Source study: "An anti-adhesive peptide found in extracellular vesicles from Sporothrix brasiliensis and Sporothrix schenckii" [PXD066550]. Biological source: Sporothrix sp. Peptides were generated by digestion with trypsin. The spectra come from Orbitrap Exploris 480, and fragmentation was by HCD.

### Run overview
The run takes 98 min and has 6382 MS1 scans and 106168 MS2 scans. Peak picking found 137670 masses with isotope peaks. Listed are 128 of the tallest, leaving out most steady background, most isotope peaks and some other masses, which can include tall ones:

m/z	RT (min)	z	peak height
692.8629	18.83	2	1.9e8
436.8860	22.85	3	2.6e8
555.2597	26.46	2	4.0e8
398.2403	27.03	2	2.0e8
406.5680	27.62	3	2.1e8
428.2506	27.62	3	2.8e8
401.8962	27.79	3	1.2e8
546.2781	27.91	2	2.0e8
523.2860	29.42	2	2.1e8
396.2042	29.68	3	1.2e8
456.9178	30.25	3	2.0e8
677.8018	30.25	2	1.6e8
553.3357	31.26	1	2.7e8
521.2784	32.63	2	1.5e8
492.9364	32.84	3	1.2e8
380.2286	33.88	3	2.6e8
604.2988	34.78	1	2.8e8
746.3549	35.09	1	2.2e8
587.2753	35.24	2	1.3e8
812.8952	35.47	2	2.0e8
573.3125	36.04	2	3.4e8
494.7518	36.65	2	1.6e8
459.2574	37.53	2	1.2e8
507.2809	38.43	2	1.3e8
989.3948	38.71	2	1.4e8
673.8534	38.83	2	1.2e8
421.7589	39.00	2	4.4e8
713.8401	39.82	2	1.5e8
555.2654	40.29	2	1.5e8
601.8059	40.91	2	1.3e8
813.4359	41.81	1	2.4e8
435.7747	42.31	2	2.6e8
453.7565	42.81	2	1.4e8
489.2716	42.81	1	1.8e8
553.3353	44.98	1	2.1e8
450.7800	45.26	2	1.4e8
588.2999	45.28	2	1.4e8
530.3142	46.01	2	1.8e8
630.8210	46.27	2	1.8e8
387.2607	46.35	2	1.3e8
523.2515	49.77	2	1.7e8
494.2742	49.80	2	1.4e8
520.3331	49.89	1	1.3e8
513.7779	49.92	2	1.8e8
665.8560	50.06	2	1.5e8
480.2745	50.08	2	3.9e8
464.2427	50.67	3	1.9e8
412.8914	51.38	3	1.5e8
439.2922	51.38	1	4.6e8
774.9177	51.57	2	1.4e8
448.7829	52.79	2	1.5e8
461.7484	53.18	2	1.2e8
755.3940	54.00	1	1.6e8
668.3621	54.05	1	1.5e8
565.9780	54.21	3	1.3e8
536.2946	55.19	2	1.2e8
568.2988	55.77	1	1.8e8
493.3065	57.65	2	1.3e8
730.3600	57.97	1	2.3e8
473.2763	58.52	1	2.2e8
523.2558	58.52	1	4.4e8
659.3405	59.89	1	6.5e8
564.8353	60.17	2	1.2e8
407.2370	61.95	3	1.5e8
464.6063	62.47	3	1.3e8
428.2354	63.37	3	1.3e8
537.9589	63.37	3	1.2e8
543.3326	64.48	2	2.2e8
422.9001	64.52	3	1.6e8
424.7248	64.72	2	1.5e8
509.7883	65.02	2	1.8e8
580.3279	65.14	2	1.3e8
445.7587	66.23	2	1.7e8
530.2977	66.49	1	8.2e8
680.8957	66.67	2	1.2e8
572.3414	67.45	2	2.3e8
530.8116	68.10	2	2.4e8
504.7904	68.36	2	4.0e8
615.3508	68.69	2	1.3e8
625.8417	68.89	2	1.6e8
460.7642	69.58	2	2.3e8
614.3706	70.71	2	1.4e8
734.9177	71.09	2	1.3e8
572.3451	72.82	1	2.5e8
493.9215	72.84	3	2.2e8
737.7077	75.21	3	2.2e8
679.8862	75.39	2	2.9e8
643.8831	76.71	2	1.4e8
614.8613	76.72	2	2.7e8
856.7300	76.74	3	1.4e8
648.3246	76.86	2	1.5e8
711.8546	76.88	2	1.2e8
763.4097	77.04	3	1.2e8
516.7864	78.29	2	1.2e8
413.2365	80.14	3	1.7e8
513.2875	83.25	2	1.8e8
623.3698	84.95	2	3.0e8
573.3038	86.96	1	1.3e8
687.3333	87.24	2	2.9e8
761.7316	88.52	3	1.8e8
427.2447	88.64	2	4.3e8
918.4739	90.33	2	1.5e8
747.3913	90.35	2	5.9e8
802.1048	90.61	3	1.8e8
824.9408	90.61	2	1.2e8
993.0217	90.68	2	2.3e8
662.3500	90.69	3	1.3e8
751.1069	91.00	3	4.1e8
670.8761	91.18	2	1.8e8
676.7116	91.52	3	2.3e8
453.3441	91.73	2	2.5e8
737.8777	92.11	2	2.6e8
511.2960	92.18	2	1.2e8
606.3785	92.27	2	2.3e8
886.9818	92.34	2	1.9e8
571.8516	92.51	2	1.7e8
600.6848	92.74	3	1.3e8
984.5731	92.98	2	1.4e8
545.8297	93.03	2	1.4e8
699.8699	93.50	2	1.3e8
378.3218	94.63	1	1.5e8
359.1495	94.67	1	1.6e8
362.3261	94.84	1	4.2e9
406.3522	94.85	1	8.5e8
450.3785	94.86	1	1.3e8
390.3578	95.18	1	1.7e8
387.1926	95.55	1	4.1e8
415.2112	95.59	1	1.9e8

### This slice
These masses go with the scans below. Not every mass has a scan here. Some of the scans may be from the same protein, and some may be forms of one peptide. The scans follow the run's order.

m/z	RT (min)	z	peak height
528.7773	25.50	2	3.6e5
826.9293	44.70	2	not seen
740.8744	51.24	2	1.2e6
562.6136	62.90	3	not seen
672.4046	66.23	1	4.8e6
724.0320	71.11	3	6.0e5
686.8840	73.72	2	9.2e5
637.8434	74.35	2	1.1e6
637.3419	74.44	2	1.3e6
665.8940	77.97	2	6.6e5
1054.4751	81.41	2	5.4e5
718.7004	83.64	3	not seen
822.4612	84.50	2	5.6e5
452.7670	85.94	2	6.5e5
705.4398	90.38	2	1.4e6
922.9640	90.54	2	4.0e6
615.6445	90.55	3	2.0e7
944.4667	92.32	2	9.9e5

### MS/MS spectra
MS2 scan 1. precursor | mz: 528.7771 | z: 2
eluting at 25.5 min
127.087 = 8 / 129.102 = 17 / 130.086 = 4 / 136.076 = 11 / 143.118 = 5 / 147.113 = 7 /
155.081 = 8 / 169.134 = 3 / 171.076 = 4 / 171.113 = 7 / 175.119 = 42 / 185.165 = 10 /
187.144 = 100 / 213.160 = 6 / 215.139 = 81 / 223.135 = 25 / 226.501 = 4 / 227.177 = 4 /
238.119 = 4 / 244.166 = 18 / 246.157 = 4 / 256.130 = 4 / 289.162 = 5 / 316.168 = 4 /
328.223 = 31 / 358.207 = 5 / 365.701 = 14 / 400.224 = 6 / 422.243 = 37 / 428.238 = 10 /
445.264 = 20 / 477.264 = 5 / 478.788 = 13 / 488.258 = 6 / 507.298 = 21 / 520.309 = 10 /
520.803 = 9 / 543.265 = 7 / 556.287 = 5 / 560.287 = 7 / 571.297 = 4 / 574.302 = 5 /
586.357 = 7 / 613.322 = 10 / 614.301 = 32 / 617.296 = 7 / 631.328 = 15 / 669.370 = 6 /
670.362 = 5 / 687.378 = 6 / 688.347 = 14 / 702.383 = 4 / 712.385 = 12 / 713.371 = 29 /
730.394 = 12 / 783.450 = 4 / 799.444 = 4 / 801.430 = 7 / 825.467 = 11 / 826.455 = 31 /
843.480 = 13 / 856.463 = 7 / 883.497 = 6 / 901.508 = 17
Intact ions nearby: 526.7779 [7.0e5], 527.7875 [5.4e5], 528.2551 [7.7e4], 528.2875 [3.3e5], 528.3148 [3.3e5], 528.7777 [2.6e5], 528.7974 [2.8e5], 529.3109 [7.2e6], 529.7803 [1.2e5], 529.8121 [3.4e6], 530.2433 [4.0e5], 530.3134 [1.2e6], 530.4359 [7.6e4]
Peaks accounted for:
y1: 175.119
y2: 246.157
y5: 488.258
y6: 617.296
y7: 688.347
y8: 801.430
b2: 155.081
b3: 256.130
b3-H2O: 238.119
b5-H2O: 422.243
a2: 127.087
Top candidate: GPTLAEAGNAR, 99%
Protein: proton-translocating NAD(P)(+) transhydrogenase (SEUCBS140593_004693, A0ABP0BQE0, Sporothrix eucalyptigena)

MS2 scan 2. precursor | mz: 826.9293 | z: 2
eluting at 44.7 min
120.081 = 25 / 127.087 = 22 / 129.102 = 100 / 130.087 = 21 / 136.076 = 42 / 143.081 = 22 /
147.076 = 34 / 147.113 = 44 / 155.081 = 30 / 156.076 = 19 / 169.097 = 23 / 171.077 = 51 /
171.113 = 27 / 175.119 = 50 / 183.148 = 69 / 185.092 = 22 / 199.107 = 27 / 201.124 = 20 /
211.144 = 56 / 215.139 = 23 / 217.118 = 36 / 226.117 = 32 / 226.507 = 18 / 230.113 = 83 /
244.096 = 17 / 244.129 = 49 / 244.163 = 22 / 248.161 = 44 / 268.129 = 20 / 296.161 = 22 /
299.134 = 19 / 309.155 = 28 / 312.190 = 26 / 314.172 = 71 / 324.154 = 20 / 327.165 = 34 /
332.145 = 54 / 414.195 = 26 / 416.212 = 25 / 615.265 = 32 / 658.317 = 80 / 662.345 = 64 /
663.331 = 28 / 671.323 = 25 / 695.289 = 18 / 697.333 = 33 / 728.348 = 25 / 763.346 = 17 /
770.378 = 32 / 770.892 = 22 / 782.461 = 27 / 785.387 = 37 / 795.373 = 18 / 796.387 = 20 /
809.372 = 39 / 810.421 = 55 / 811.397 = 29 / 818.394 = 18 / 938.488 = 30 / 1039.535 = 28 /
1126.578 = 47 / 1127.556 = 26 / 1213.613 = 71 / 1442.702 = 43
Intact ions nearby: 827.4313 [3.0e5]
Peaks accounted for:
y1: 147.113
y2: 248.161
y6: 662.345
y8: 938.488
y9: 1039.535
y10: 1126.578
y11: 1213.613
y12(2+): 671.323
y13: 1442.702
y14(2+): 770.378
b2: 211.144
b3: 312.190
y1-H2O: 129.102
y1-NH3: 130.087
b8-H2O: 810.421
a2: 183.148
internal-PTQ-H2O: 309.155
internal-PTQ: 327.165
internal-PTQS: 414.195
imm Y: 136.076
Top candidate: LPTQSSTLYSNNVTK, 99%
Protein: proton-translocating NAD(P)(+) transhydrogenase (SEUCBS140593_004693, A0ABP0BQE0, Sporothrix eucalyptigena)

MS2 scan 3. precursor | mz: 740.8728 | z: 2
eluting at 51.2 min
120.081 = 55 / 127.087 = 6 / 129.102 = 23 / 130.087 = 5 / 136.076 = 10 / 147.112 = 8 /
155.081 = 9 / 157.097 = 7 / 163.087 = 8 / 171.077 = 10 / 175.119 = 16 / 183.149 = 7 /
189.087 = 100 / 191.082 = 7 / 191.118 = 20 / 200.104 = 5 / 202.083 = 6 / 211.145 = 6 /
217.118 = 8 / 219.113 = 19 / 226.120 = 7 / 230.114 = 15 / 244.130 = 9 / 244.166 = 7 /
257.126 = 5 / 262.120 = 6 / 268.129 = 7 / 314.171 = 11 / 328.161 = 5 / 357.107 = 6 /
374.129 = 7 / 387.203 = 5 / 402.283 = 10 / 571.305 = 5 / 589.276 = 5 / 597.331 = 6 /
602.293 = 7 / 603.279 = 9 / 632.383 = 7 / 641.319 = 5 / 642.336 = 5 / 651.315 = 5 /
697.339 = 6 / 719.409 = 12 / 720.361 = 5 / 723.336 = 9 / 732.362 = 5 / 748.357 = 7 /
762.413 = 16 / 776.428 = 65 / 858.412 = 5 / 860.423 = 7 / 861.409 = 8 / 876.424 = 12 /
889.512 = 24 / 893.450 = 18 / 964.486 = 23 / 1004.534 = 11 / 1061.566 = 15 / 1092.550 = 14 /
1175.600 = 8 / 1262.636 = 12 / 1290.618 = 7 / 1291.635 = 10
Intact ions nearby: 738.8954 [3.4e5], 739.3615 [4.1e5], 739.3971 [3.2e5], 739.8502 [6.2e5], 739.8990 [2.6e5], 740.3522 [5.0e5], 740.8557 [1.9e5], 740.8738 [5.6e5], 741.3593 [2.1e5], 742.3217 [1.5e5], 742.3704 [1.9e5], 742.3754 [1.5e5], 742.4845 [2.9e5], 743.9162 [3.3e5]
Peaks accounted for:
y1: 175.119
y6: 632.383
y7: 719.409
y8: 776.428
y9: 889.512
y10: 1004.534
y11: 1061.566
y12: 1175.600
y13: 1262.636
b2: 219.113
a2: 191.118
p-NH3(2+): 732.362
internal-GSG: 202.083
internal-GSV-H2O: 226.120
internal-GSV: 244.130
internal-SNGD: 374.129
imm F: 120.081
Top candidate: FASNGDIGSGSVTLR, 99%
Protein: DNA sliding clamp PCNA (POL30, A0ABP0BM82, Sporothrix eucalyptigena)

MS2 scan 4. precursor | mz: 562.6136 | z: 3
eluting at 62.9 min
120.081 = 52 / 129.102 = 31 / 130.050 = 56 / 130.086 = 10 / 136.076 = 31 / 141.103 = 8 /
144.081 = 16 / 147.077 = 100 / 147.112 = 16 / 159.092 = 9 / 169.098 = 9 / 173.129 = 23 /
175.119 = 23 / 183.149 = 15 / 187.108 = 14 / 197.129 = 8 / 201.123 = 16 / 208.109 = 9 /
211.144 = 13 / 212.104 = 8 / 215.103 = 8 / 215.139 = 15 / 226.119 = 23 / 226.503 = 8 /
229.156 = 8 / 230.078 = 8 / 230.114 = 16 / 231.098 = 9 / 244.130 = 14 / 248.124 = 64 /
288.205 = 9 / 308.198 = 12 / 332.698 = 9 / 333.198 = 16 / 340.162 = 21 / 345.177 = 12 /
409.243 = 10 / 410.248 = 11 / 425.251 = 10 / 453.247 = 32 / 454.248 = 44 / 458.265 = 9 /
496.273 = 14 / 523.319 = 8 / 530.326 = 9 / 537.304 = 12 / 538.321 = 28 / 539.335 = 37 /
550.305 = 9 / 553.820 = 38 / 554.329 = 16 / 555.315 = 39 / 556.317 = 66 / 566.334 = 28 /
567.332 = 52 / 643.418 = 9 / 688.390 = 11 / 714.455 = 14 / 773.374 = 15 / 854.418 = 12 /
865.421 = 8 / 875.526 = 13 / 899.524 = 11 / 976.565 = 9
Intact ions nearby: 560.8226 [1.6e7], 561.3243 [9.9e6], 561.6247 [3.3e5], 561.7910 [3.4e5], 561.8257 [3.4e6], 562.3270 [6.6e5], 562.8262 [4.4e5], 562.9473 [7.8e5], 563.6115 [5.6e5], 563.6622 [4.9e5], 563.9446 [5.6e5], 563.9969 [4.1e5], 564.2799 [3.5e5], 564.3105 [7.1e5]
Peaks accounted for: none made
Top candidate: unassigned

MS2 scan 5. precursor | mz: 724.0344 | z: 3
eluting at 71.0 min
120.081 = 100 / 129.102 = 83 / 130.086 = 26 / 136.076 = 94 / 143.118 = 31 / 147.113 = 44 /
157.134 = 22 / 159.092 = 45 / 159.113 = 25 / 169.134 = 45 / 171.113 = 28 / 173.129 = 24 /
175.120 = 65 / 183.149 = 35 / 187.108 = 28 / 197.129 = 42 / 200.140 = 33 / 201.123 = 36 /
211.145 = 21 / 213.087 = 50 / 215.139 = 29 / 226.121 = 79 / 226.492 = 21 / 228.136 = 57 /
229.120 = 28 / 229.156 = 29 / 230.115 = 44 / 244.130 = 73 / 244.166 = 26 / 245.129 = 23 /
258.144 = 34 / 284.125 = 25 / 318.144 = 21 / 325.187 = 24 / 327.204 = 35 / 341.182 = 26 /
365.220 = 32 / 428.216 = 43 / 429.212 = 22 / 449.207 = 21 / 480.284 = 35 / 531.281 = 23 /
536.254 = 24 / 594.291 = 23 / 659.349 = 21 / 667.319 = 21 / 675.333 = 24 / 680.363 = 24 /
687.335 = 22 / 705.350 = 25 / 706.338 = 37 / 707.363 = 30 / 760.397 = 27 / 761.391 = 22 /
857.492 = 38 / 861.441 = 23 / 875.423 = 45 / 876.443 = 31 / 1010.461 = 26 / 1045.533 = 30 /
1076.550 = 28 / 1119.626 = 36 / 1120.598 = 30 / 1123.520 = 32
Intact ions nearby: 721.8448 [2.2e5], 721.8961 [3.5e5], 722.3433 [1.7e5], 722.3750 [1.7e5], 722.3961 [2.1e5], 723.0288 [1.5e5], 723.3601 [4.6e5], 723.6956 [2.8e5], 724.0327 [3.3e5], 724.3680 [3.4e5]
Peaks accounted for:
y1: 175.120
y4: 531.281
y5: 659.349
y6: 760.397
y7: 875.423
y9: 1045.533
b2: 229.120
b5: 594.291
b6: 707.363
y7-H2O(2+): 429.212
b8-H2O: 861.441
a2: 201.123
Top candidate: VEIDHIATM[+15.9949]VGLDTQQVER, 99%
Protein: 26S proteasome regulatory subunit rpn6 (RPN6, A0ABP0CL82, Sporothrix eucalyptigena)

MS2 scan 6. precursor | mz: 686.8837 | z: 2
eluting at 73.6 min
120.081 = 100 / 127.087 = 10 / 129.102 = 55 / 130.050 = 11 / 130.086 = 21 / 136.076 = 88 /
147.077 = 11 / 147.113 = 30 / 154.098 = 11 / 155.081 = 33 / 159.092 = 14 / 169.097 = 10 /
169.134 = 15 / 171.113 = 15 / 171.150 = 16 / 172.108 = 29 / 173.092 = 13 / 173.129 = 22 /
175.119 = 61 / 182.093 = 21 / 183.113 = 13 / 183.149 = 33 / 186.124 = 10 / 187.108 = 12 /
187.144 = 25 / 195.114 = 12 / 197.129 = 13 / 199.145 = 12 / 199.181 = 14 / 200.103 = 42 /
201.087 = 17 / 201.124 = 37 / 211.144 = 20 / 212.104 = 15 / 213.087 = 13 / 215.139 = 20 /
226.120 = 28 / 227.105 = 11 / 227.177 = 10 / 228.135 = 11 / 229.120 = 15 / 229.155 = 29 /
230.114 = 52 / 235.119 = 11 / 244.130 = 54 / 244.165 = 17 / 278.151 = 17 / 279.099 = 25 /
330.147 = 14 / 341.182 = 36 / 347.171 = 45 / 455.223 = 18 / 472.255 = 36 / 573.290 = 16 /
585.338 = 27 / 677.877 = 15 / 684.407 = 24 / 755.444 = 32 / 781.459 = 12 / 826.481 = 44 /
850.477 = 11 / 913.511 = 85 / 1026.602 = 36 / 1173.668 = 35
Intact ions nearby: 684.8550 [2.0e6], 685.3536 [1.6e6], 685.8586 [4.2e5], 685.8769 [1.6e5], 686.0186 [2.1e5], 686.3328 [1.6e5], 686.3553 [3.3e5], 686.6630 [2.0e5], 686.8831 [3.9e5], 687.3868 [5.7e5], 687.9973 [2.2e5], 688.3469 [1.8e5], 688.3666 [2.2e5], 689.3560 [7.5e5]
Peaks accounted for:
y1: 175.119
y4: 472.255
y5: 585.338
y6: 684.407
y7: 755.444
y8: 826.481
y9: 913.511
y10: 1026.602
y11: 1173.668
b2: 200.103
b3: 347.171
y4-NH3: 455.223
b2-H2O: 182.093
b3-NH3: 330.147
a2: 172.108
p-H2O(2+): 677.877
internal-PA: 169.097
internal-AV: 171.113
internal-AE-CO: 173.092
internal-LS-CO: 173.129
internal-LS-H2O: 183.113
internal-LP-CO: 183.149
internal-AE: 201.087
internal-LS: 201.124
internal-LP: 211.144
internal-SAA-H2O: 212.104
internal-SAA: 230.114
imm F: 120.081
Top candidate: QAFLSAAVLPAER, 99%
Protein: Major facilitator superfamily (MFS) profile domain-containing protein (SEUCBS140593_003713, A0ABP0BI33, Sporothrix eucalyptigena)

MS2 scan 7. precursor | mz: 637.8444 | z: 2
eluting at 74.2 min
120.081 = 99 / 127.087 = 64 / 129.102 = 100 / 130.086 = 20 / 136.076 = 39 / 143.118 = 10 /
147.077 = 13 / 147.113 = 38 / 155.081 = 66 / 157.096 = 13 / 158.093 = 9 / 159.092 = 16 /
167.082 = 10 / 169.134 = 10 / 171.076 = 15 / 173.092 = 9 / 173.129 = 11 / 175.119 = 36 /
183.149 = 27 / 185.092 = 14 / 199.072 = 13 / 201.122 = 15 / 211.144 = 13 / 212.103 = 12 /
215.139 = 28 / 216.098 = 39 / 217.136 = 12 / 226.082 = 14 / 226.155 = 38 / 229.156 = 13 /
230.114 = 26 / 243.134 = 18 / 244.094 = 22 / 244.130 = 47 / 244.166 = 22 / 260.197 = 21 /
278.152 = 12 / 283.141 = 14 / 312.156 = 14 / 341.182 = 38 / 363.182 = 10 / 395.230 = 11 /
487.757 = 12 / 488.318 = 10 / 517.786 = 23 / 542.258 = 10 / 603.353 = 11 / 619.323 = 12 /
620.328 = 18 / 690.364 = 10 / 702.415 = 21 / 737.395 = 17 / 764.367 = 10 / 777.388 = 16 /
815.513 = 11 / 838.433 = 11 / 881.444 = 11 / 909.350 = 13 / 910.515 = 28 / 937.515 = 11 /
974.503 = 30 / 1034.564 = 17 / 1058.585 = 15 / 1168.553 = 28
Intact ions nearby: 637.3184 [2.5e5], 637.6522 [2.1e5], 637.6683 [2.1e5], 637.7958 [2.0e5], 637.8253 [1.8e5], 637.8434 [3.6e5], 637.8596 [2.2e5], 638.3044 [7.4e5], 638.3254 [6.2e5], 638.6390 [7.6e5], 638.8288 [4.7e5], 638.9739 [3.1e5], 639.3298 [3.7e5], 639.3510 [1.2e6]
Peaks accounted for:
y1: 175.119
y4: 488.318
y6: 702.415
y9: 1058.585
b2: 216.098
y1-NH3: 158.093
b2-NH3: 199.072
b8-H2O: 881.444
Top candidate: NTNELVDLVTR picked at isotope +1, 90%
Protein: 26S proteasome regulatory subunit rpn6 (RPN6, A0ABP0CL82, Sporothrix eucalyptigena)

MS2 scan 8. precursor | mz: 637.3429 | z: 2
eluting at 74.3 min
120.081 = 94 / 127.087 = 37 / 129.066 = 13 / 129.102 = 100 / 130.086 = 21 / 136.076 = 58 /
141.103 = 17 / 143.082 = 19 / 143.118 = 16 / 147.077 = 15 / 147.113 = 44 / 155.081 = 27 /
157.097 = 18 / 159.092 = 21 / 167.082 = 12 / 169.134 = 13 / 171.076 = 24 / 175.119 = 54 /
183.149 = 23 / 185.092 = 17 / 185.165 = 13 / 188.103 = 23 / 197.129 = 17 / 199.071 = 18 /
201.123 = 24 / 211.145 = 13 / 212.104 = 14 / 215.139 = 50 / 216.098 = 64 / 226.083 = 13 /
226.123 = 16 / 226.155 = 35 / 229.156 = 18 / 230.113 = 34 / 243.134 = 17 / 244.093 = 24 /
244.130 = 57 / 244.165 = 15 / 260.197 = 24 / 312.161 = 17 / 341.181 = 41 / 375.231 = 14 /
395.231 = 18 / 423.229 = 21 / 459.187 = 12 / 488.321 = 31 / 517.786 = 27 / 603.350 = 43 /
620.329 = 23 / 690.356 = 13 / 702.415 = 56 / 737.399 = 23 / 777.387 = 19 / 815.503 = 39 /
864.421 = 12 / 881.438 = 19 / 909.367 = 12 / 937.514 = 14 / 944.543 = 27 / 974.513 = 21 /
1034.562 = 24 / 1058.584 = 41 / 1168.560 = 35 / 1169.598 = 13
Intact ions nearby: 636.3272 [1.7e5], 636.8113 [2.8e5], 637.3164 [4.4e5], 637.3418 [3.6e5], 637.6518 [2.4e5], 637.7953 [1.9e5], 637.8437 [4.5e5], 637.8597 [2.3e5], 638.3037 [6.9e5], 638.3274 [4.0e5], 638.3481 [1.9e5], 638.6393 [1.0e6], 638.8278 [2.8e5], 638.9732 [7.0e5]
Peaks accounted for:
y1: 175.119
y3: 375.231
y4: 488.321
y5: 603.350
y6: 702.415
y7: 815.503
y8: 944.543
y9: 1058.584
b2: 216.098
b4: 459.187
b2-NH3: 199.071
b8-H2O: 881.438
a2: 188.103
Top candidate: NTNELVDLVTR, 99%
Protein: 26S proteasome regulatory subunit rpn6 (RPN6, A0ABP0CL82, Sporothrix eucalyptigena)

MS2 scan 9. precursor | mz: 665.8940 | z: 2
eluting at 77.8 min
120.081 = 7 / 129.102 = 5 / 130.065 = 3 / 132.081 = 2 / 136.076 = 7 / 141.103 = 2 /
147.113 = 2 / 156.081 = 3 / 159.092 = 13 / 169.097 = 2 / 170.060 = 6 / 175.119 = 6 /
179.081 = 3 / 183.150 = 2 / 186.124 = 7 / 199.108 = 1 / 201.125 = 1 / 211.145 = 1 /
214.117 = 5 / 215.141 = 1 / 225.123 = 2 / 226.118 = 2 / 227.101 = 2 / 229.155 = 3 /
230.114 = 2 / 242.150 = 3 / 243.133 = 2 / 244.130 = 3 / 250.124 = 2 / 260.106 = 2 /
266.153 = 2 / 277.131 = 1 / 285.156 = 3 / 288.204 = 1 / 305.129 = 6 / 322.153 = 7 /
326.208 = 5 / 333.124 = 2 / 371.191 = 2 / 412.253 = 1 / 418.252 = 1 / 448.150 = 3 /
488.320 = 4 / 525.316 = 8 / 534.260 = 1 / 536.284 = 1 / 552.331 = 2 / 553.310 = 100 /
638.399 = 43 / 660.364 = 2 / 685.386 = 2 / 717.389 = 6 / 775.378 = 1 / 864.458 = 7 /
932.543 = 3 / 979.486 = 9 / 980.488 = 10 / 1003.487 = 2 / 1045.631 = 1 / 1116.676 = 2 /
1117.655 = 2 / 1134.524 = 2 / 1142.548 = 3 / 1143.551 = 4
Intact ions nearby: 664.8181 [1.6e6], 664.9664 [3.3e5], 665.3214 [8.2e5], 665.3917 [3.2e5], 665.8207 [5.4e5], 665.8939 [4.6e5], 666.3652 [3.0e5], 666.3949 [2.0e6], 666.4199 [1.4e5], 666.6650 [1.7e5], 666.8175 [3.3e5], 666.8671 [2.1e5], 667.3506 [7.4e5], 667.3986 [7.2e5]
Peaks accounted for:
y1: 147.113
y9: 932.543
y10: 1045.631
y11: 1116.676
b2: 214.117
b3: 285.156
y1-H2O: 129.102
a2: 186.124
Top candidate: NVALGVNLTSLTK picked at isotope +1, 25% / none of these, 75%
Protein: DNA sliding clamp PCNA (POL30, A0ABP0BM82, Sporothrix eucalyptigena), if the peptide is right

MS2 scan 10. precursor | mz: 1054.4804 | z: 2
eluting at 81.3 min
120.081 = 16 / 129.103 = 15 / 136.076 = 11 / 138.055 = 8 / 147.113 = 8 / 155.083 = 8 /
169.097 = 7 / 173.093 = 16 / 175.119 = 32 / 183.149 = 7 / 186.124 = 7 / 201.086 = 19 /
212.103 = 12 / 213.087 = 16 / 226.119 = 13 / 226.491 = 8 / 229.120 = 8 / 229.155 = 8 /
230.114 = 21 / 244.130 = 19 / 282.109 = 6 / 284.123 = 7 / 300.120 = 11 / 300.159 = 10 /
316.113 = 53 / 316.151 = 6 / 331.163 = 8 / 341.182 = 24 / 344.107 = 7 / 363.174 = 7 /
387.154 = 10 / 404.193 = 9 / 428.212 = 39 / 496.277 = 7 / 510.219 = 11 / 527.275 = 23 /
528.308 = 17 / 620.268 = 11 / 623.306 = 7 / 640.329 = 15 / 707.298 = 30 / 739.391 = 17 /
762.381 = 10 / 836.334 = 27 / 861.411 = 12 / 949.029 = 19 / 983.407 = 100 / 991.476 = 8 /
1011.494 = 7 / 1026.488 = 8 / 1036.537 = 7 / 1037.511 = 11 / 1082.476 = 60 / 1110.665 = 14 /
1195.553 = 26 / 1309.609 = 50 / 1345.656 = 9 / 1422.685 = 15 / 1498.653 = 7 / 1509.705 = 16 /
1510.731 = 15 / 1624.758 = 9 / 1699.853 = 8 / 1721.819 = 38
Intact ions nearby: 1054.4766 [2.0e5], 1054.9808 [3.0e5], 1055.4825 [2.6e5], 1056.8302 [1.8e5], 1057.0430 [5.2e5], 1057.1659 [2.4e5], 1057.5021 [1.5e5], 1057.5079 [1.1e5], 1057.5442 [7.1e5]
Peaks accounted for:
y1: 175.119
y3: 404.193
y5: 620.268
y6: 707.298
y7: 836.334
y8: 983.407
y9: 1082.476
y10: 1195.553
y11: 1309.609
y12: 1422.685
y13: 1509.705
y14: 1624.758
y15: 1721.819
y15(2+): 861.411
b2: 201.086
b3: 316.113
b4: 387.154
b10: 1026.488
a2: 173.093
internal-AP: 169.097
internal-PD: 213.087
internal-PDS-H2O: 282.109
internal-DAP: 284.123
internal-PDS: 300.120
internal-DSL: 316.151
internal-PDSLNL: 640.329
imm F: 120.081
Top candidate: AEDAPDSLNLVFESSENDR, 99%
Protein: DNA sliding clamp PCNA (POL30, A0ABP0BM82, Sporothrix eucalyptigena)

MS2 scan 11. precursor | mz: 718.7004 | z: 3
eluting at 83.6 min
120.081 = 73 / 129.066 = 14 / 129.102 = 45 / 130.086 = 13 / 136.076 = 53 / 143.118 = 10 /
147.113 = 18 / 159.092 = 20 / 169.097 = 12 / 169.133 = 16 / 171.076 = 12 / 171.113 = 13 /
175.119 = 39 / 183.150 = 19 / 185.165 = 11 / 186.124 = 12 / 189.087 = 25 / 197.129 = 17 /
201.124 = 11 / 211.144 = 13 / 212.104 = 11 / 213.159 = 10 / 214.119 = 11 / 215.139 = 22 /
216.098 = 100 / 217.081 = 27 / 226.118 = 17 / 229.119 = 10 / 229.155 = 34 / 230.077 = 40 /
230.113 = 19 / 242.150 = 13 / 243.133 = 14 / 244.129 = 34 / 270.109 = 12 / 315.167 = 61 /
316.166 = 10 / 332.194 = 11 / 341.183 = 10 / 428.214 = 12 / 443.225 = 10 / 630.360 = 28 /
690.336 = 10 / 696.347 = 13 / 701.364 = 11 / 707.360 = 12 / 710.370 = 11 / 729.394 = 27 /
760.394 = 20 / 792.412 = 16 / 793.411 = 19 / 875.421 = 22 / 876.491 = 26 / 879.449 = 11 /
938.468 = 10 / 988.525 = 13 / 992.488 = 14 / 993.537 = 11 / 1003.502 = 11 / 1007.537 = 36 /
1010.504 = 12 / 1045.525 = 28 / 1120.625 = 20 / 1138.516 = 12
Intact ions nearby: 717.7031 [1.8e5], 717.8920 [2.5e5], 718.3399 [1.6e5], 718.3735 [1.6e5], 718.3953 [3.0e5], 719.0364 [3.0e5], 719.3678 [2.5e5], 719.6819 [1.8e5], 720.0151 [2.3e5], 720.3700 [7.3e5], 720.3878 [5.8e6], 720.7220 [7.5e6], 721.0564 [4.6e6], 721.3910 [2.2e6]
Relative to scan 5, the neutral mass is about 16.00 Da lighter. Recurring here: that scan's b2, b6, y1, y6, y7 and y9.
Peaks accounted for:
y1: 175.119
y6: 760.394
y7: 875.421
y8: 988.525
y9: 1045.525
b2: 229.119
b6: 707.360
b8: 879.449
b9: 1010.504
b9-H2O: 992.488
a2: 201.124
Top candidate: VEIDHIATMVGLDTQQVER, 90%
Protein: 26S proteasome regulatory subunit rpn6 (RPN6, A0ABP0CL82, Sporothrix eucalyptigena)

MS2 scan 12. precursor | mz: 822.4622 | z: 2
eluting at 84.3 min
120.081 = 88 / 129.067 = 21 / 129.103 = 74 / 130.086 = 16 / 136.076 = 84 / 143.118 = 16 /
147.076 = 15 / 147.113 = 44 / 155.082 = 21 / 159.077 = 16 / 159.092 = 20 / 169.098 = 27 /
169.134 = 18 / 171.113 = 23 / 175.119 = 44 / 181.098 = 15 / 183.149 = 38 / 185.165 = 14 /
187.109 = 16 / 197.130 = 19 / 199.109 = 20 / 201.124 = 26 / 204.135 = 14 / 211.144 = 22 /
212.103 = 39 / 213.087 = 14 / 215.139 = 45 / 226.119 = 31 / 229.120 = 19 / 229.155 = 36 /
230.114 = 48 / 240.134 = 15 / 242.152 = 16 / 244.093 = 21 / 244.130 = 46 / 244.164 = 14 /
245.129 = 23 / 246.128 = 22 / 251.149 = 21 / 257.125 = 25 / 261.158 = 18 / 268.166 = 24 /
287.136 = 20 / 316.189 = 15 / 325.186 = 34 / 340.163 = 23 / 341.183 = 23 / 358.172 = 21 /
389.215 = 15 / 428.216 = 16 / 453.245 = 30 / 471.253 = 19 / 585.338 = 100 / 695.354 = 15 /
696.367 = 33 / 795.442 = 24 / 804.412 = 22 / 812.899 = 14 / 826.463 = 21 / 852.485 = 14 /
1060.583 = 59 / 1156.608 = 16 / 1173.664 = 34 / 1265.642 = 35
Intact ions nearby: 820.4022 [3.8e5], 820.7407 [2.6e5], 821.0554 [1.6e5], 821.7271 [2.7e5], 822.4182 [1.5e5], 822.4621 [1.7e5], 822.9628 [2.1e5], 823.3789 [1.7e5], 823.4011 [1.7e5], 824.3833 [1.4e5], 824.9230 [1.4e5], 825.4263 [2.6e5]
Peaks accounted for:
y1: 147.113
y2: 261.158
y3: 389.215
y5: 585.338
y9: 1060.583
y10: 1173.664
b2: 129.067
b3: 257.125
b4: 358.172
b5: 471.253
y1-H2O: 129.103
y1-NH3: 130.086
y2-NH3: 244.130
y6-NH3: 696.367
b4-H2O: 340.163
b5-H2O: 453.245
internal-GQT: 287.136
internal-QPV: 325.186
imm F: 120.081
Top candidate: AGQTLISFIQPVQNK, 99%
Protein: proton-translocating NAD(P)(+) transhydrogenase (SEUCBS140593_004693, A0ABP0BQE0, Sporothrix eucalyptigena)

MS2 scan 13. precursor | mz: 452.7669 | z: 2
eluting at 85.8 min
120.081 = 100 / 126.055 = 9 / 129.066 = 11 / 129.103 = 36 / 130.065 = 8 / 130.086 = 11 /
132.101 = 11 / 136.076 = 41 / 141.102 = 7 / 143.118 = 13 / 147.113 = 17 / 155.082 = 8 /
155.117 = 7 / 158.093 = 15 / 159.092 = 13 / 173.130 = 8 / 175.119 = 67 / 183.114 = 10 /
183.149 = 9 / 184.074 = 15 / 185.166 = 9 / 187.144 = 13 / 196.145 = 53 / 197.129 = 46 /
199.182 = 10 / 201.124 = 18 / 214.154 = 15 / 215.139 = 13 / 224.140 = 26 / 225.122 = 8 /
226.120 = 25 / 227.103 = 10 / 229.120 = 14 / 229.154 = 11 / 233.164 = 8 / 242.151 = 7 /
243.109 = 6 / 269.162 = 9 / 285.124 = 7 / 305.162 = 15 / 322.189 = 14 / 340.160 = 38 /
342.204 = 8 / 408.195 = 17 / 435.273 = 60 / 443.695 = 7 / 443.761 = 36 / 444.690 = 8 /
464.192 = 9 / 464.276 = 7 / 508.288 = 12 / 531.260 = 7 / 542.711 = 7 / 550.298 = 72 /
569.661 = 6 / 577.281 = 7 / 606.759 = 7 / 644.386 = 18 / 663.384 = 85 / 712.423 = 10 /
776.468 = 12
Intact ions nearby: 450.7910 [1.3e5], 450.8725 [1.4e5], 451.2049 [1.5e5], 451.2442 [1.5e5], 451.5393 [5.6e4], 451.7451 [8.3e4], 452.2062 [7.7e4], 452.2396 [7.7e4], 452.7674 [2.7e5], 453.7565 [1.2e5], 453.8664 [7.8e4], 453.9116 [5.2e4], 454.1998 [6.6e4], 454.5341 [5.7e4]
Peaks accounted for:
y1: 175.119
y2: 322.189
y3: 435.273
y4: 550.298
y5: 663.384
y6: 776.468
b2: 242.151
y1-NH3: 158.093
y2-NH3: 305.162
b2-H2O: 224.140
b2-NH3: 225.122
a2: 214.154
p-H2O(2+): 443.761
internal-LD-CO: 201.124
internal-LD: 229.120
internal-LLD: 342.204
imm F: 120.081
Top candidate: QLLDLFR, 99%
Protein: 26S proteasome regulatory subunit rpn6 (RPN6, A0ABP0CL82, Sporothrix eucalyptigena)

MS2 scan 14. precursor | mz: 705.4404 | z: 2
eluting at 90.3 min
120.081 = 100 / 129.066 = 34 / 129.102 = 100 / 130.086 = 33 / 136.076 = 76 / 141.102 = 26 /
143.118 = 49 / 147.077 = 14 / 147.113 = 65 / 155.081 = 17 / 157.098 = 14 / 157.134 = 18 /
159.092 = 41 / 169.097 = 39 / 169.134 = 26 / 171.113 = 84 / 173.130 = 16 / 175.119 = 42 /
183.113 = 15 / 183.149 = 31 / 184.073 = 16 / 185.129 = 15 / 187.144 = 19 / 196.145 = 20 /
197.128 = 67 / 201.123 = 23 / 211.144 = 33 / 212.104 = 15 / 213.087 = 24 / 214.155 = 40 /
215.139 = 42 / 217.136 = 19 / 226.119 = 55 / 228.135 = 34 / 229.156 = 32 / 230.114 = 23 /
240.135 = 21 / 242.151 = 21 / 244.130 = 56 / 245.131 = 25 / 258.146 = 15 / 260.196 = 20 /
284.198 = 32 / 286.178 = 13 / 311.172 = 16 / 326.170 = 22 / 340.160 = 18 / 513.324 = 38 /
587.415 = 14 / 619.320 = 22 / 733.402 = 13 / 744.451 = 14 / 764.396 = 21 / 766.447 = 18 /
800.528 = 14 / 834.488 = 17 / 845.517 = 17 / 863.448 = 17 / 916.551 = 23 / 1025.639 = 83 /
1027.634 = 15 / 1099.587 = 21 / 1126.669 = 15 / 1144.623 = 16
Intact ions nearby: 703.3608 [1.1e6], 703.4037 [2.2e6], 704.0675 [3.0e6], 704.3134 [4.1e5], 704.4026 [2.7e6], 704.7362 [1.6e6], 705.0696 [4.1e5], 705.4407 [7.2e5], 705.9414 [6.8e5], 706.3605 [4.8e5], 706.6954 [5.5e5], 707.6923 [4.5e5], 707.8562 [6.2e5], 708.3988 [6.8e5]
Peaks accounted for:
y1: 147.113
y2: 260.196
y5: 587.415
y7: 800.528
y9: 1025.639
y9(2+): 513.324
b2: 171.113
b3: 284.198
y1-H2O: 129.102
y1-NH3: 130.086
a2: 143.118
internal-ALT: 286.178
internal-PQN: 340.160
Top candidate: VALTPQNVTLLLK, 95%
Protein: a variant or close relative of proton-translocating NAD(P)(+) transhydrogenase (SEUCBS140593_004693, A0ABP0BQE0, Sporothrix eucalyptigena)

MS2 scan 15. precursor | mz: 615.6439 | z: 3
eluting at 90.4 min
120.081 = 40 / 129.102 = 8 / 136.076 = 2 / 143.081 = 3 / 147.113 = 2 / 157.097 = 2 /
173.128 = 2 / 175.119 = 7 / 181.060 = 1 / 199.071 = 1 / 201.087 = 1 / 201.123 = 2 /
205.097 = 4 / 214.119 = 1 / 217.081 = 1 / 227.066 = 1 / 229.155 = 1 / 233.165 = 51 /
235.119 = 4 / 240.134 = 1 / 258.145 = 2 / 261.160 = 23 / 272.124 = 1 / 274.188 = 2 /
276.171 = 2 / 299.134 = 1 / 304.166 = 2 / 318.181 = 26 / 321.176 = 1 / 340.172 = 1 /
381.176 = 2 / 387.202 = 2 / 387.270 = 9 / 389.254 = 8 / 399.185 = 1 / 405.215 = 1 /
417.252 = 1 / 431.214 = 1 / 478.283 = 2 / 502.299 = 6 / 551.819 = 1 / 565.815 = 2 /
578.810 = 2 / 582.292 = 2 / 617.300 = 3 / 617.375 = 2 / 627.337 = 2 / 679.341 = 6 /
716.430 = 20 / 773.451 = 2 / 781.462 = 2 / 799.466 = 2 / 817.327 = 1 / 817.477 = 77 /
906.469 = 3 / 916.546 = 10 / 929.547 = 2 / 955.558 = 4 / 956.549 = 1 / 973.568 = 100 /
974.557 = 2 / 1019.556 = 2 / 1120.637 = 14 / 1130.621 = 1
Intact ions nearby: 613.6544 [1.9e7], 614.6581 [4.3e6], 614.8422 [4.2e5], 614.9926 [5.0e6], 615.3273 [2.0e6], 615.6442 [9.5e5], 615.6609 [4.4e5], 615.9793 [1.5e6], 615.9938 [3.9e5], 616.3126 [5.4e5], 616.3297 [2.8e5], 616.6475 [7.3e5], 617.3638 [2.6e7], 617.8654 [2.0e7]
Peaks accounted for:
y1: 147.113
y3: 321.176
y6: 582.292
y7: 679.341
y7(2+): 340.172
y9: 906.469
y10: 1019.556
y11(2+): 578.810
y12(2+): 627.337
y1-H2O: 129.102
b2-H2O: 227.066
a2: 217.081
imm F: 120.081
Top candidate: EDSIFPHINLPGGFSSK, 90%
Protein: Bactericidal permeability-increasing protein (SEUCBS140593_001785, A0ABP0B0Z7, Sporothrix eucalyptigena)

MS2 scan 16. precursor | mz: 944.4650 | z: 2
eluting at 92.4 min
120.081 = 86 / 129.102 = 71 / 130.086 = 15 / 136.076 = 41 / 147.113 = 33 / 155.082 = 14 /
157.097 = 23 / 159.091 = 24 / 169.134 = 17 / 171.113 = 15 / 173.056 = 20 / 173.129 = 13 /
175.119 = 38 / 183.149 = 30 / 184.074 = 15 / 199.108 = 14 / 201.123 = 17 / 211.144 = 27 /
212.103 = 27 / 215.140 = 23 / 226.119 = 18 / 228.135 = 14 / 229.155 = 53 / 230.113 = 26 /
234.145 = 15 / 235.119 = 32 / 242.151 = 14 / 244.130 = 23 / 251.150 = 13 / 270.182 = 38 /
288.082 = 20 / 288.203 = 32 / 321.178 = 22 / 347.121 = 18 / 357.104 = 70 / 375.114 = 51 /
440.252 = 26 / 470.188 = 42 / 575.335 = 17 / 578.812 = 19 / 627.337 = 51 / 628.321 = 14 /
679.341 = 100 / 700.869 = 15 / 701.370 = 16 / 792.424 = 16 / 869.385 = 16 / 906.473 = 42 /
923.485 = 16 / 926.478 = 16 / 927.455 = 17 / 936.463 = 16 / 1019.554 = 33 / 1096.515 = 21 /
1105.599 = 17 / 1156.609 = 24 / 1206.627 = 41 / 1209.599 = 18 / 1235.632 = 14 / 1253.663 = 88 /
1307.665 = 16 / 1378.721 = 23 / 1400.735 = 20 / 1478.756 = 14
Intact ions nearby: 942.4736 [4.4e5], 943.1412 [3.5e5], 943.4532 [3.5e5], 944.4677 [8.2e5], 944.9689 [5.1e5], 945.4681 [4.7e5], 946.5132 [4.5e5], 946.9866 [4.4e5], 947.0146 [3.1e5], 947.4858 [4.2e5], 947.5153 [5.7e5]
Against scan 15, the neutral mass is about 43.01 Da heavier. Recurring here: scan 15's y1, y3, y7, y9, y10, y11(2+) and y12(2+).
Peaks accounted for:
y1: 147.113
y2: 234.145
y3: 321.178
y7: 679.341
y8: 792.424
y9: 906.473
y10: 1019.554
y11: 1156.609
y11(2+): 578.812
y12: 1253.663
y12(2+): 627.337
y13: 1400.735
y13(2+): 700.869
b1: 173.056
b2: 288.082
b3: 375.114
b7: 869.385
b9: 1096.515
b10: 1209.599
y1-H2O: 129.102
y1-NH3: 130.086
b3-H2O: 357.104
b4-H2O: 470.188
a3: 347.121
internal-PG: 155.082
internal-SI-CO: 173.129
internal-LP-CO: 183.149
internal-SI: 201.123
internal-LP: 211.144
internal-PGG: 212.103
internal-IN: 228.135
internal-PH: 235.119
internal-HI: 251.150
internal-PHINL: 575.335
imm F: 120.081
y13(2+) 13C: 701.370
Top candidate: [+43.0058]-EDSIFPHINLPGGFSSK, 90%
Protein: Bactericidal permeability-increasing protein (SEUCBS140593_001785, A0ABP0B0Z7, Sporothrix eucalyptigena)

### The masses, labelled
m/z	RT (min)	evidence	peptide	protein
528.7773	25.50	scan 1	GPTLAEAGNAR	proton-translocating NAD(P)(+) transhydrogenase (A0ABP0BQE0)
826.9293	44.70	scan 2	LPTQSSTLYSNNVTK	proton-translocating NAD(P)(+) transhydrogenase (A0ABP0BQE0)
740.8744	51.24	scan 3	FASNGDIGSGSVTLR	POL30
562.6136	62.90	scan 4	not assigned	-
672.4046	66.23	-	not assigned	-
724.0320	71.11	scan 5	VEIDHIATM[+15.9949]VGLDTQQVER	RPN6
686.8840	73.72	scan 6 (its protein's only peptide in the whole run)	QAFLSAAVLPAER	Major facilitator superfamily (MFS) profile domain-containing protein (A0ABP0BI33) (rests on one peptide)
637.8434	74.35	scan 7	NTNELVDLVTR picked at isotope +1	RPN6
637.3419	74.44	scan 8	NTNELVDLVTR	RPN6
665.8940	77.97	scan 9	NVALGVNLTSLTK picked at isotope +1 (only a guess)	POL30, if the peptide is right
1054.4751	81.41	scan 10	AEDAPDSLNLVFESSENDR	POL30
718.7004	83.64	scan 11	VEIDHIATMVGLDTQQVER	RPN6
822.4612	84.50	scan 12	AGQTLISFIQPVQNK	proton-translocating NAD(P)(+) transhydrogenase (A0ABP0BQE0)
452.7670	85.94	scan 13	QLLDLFR	RPN6
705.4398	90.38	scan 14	VALTPQNVTLLLK	a variant or close relative of proton-translocating NAD(P)(+) transhydrogenase (A0ABP0BQE0)
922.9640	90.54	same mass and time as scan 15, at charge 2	EDSIFPHINLPGGFSSK	Bactericidal permeability-increasing protein (A0ABP0B0Z7)
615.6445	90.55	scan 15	EDSIFPHINLPGGFSSK	Bactericidal permeability-increasing protein (A0ABP0B0Z7)
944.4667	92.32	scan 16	[+43.0058]-EDSIFPHINLPGGFSSK	Bactericidal permeability-increasing protein (A0ABP0B0Z7)

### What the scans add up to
- Scans 1, 2, 12 and 14: 4 peptides of proton-translocating NAD(P)(+) transhydrogenase (SEUCBS140593_004693, A0ABP0BQE0, Sporothrix eucalyptigena) or of its close relatives.
- Scans 3 and 10: 2 peptides of DNA sliding clamp PCNA (POL30, A0ABP0BM82, Sporothrix eucalyptigena). These scans cover residues 92-110 and 169-183 of its 259 residues. Scan 9 may belong here too.
- Scans 5, 7, 8, 11 and 13: 3 peptides of 26S proteasome regulatory subunit rpn6 (RPN6, A0ABP0CL82, Sporothrix eucalyptigena). These scans cover residues 62-72, 91-97 and 345-363 of its 423 residues.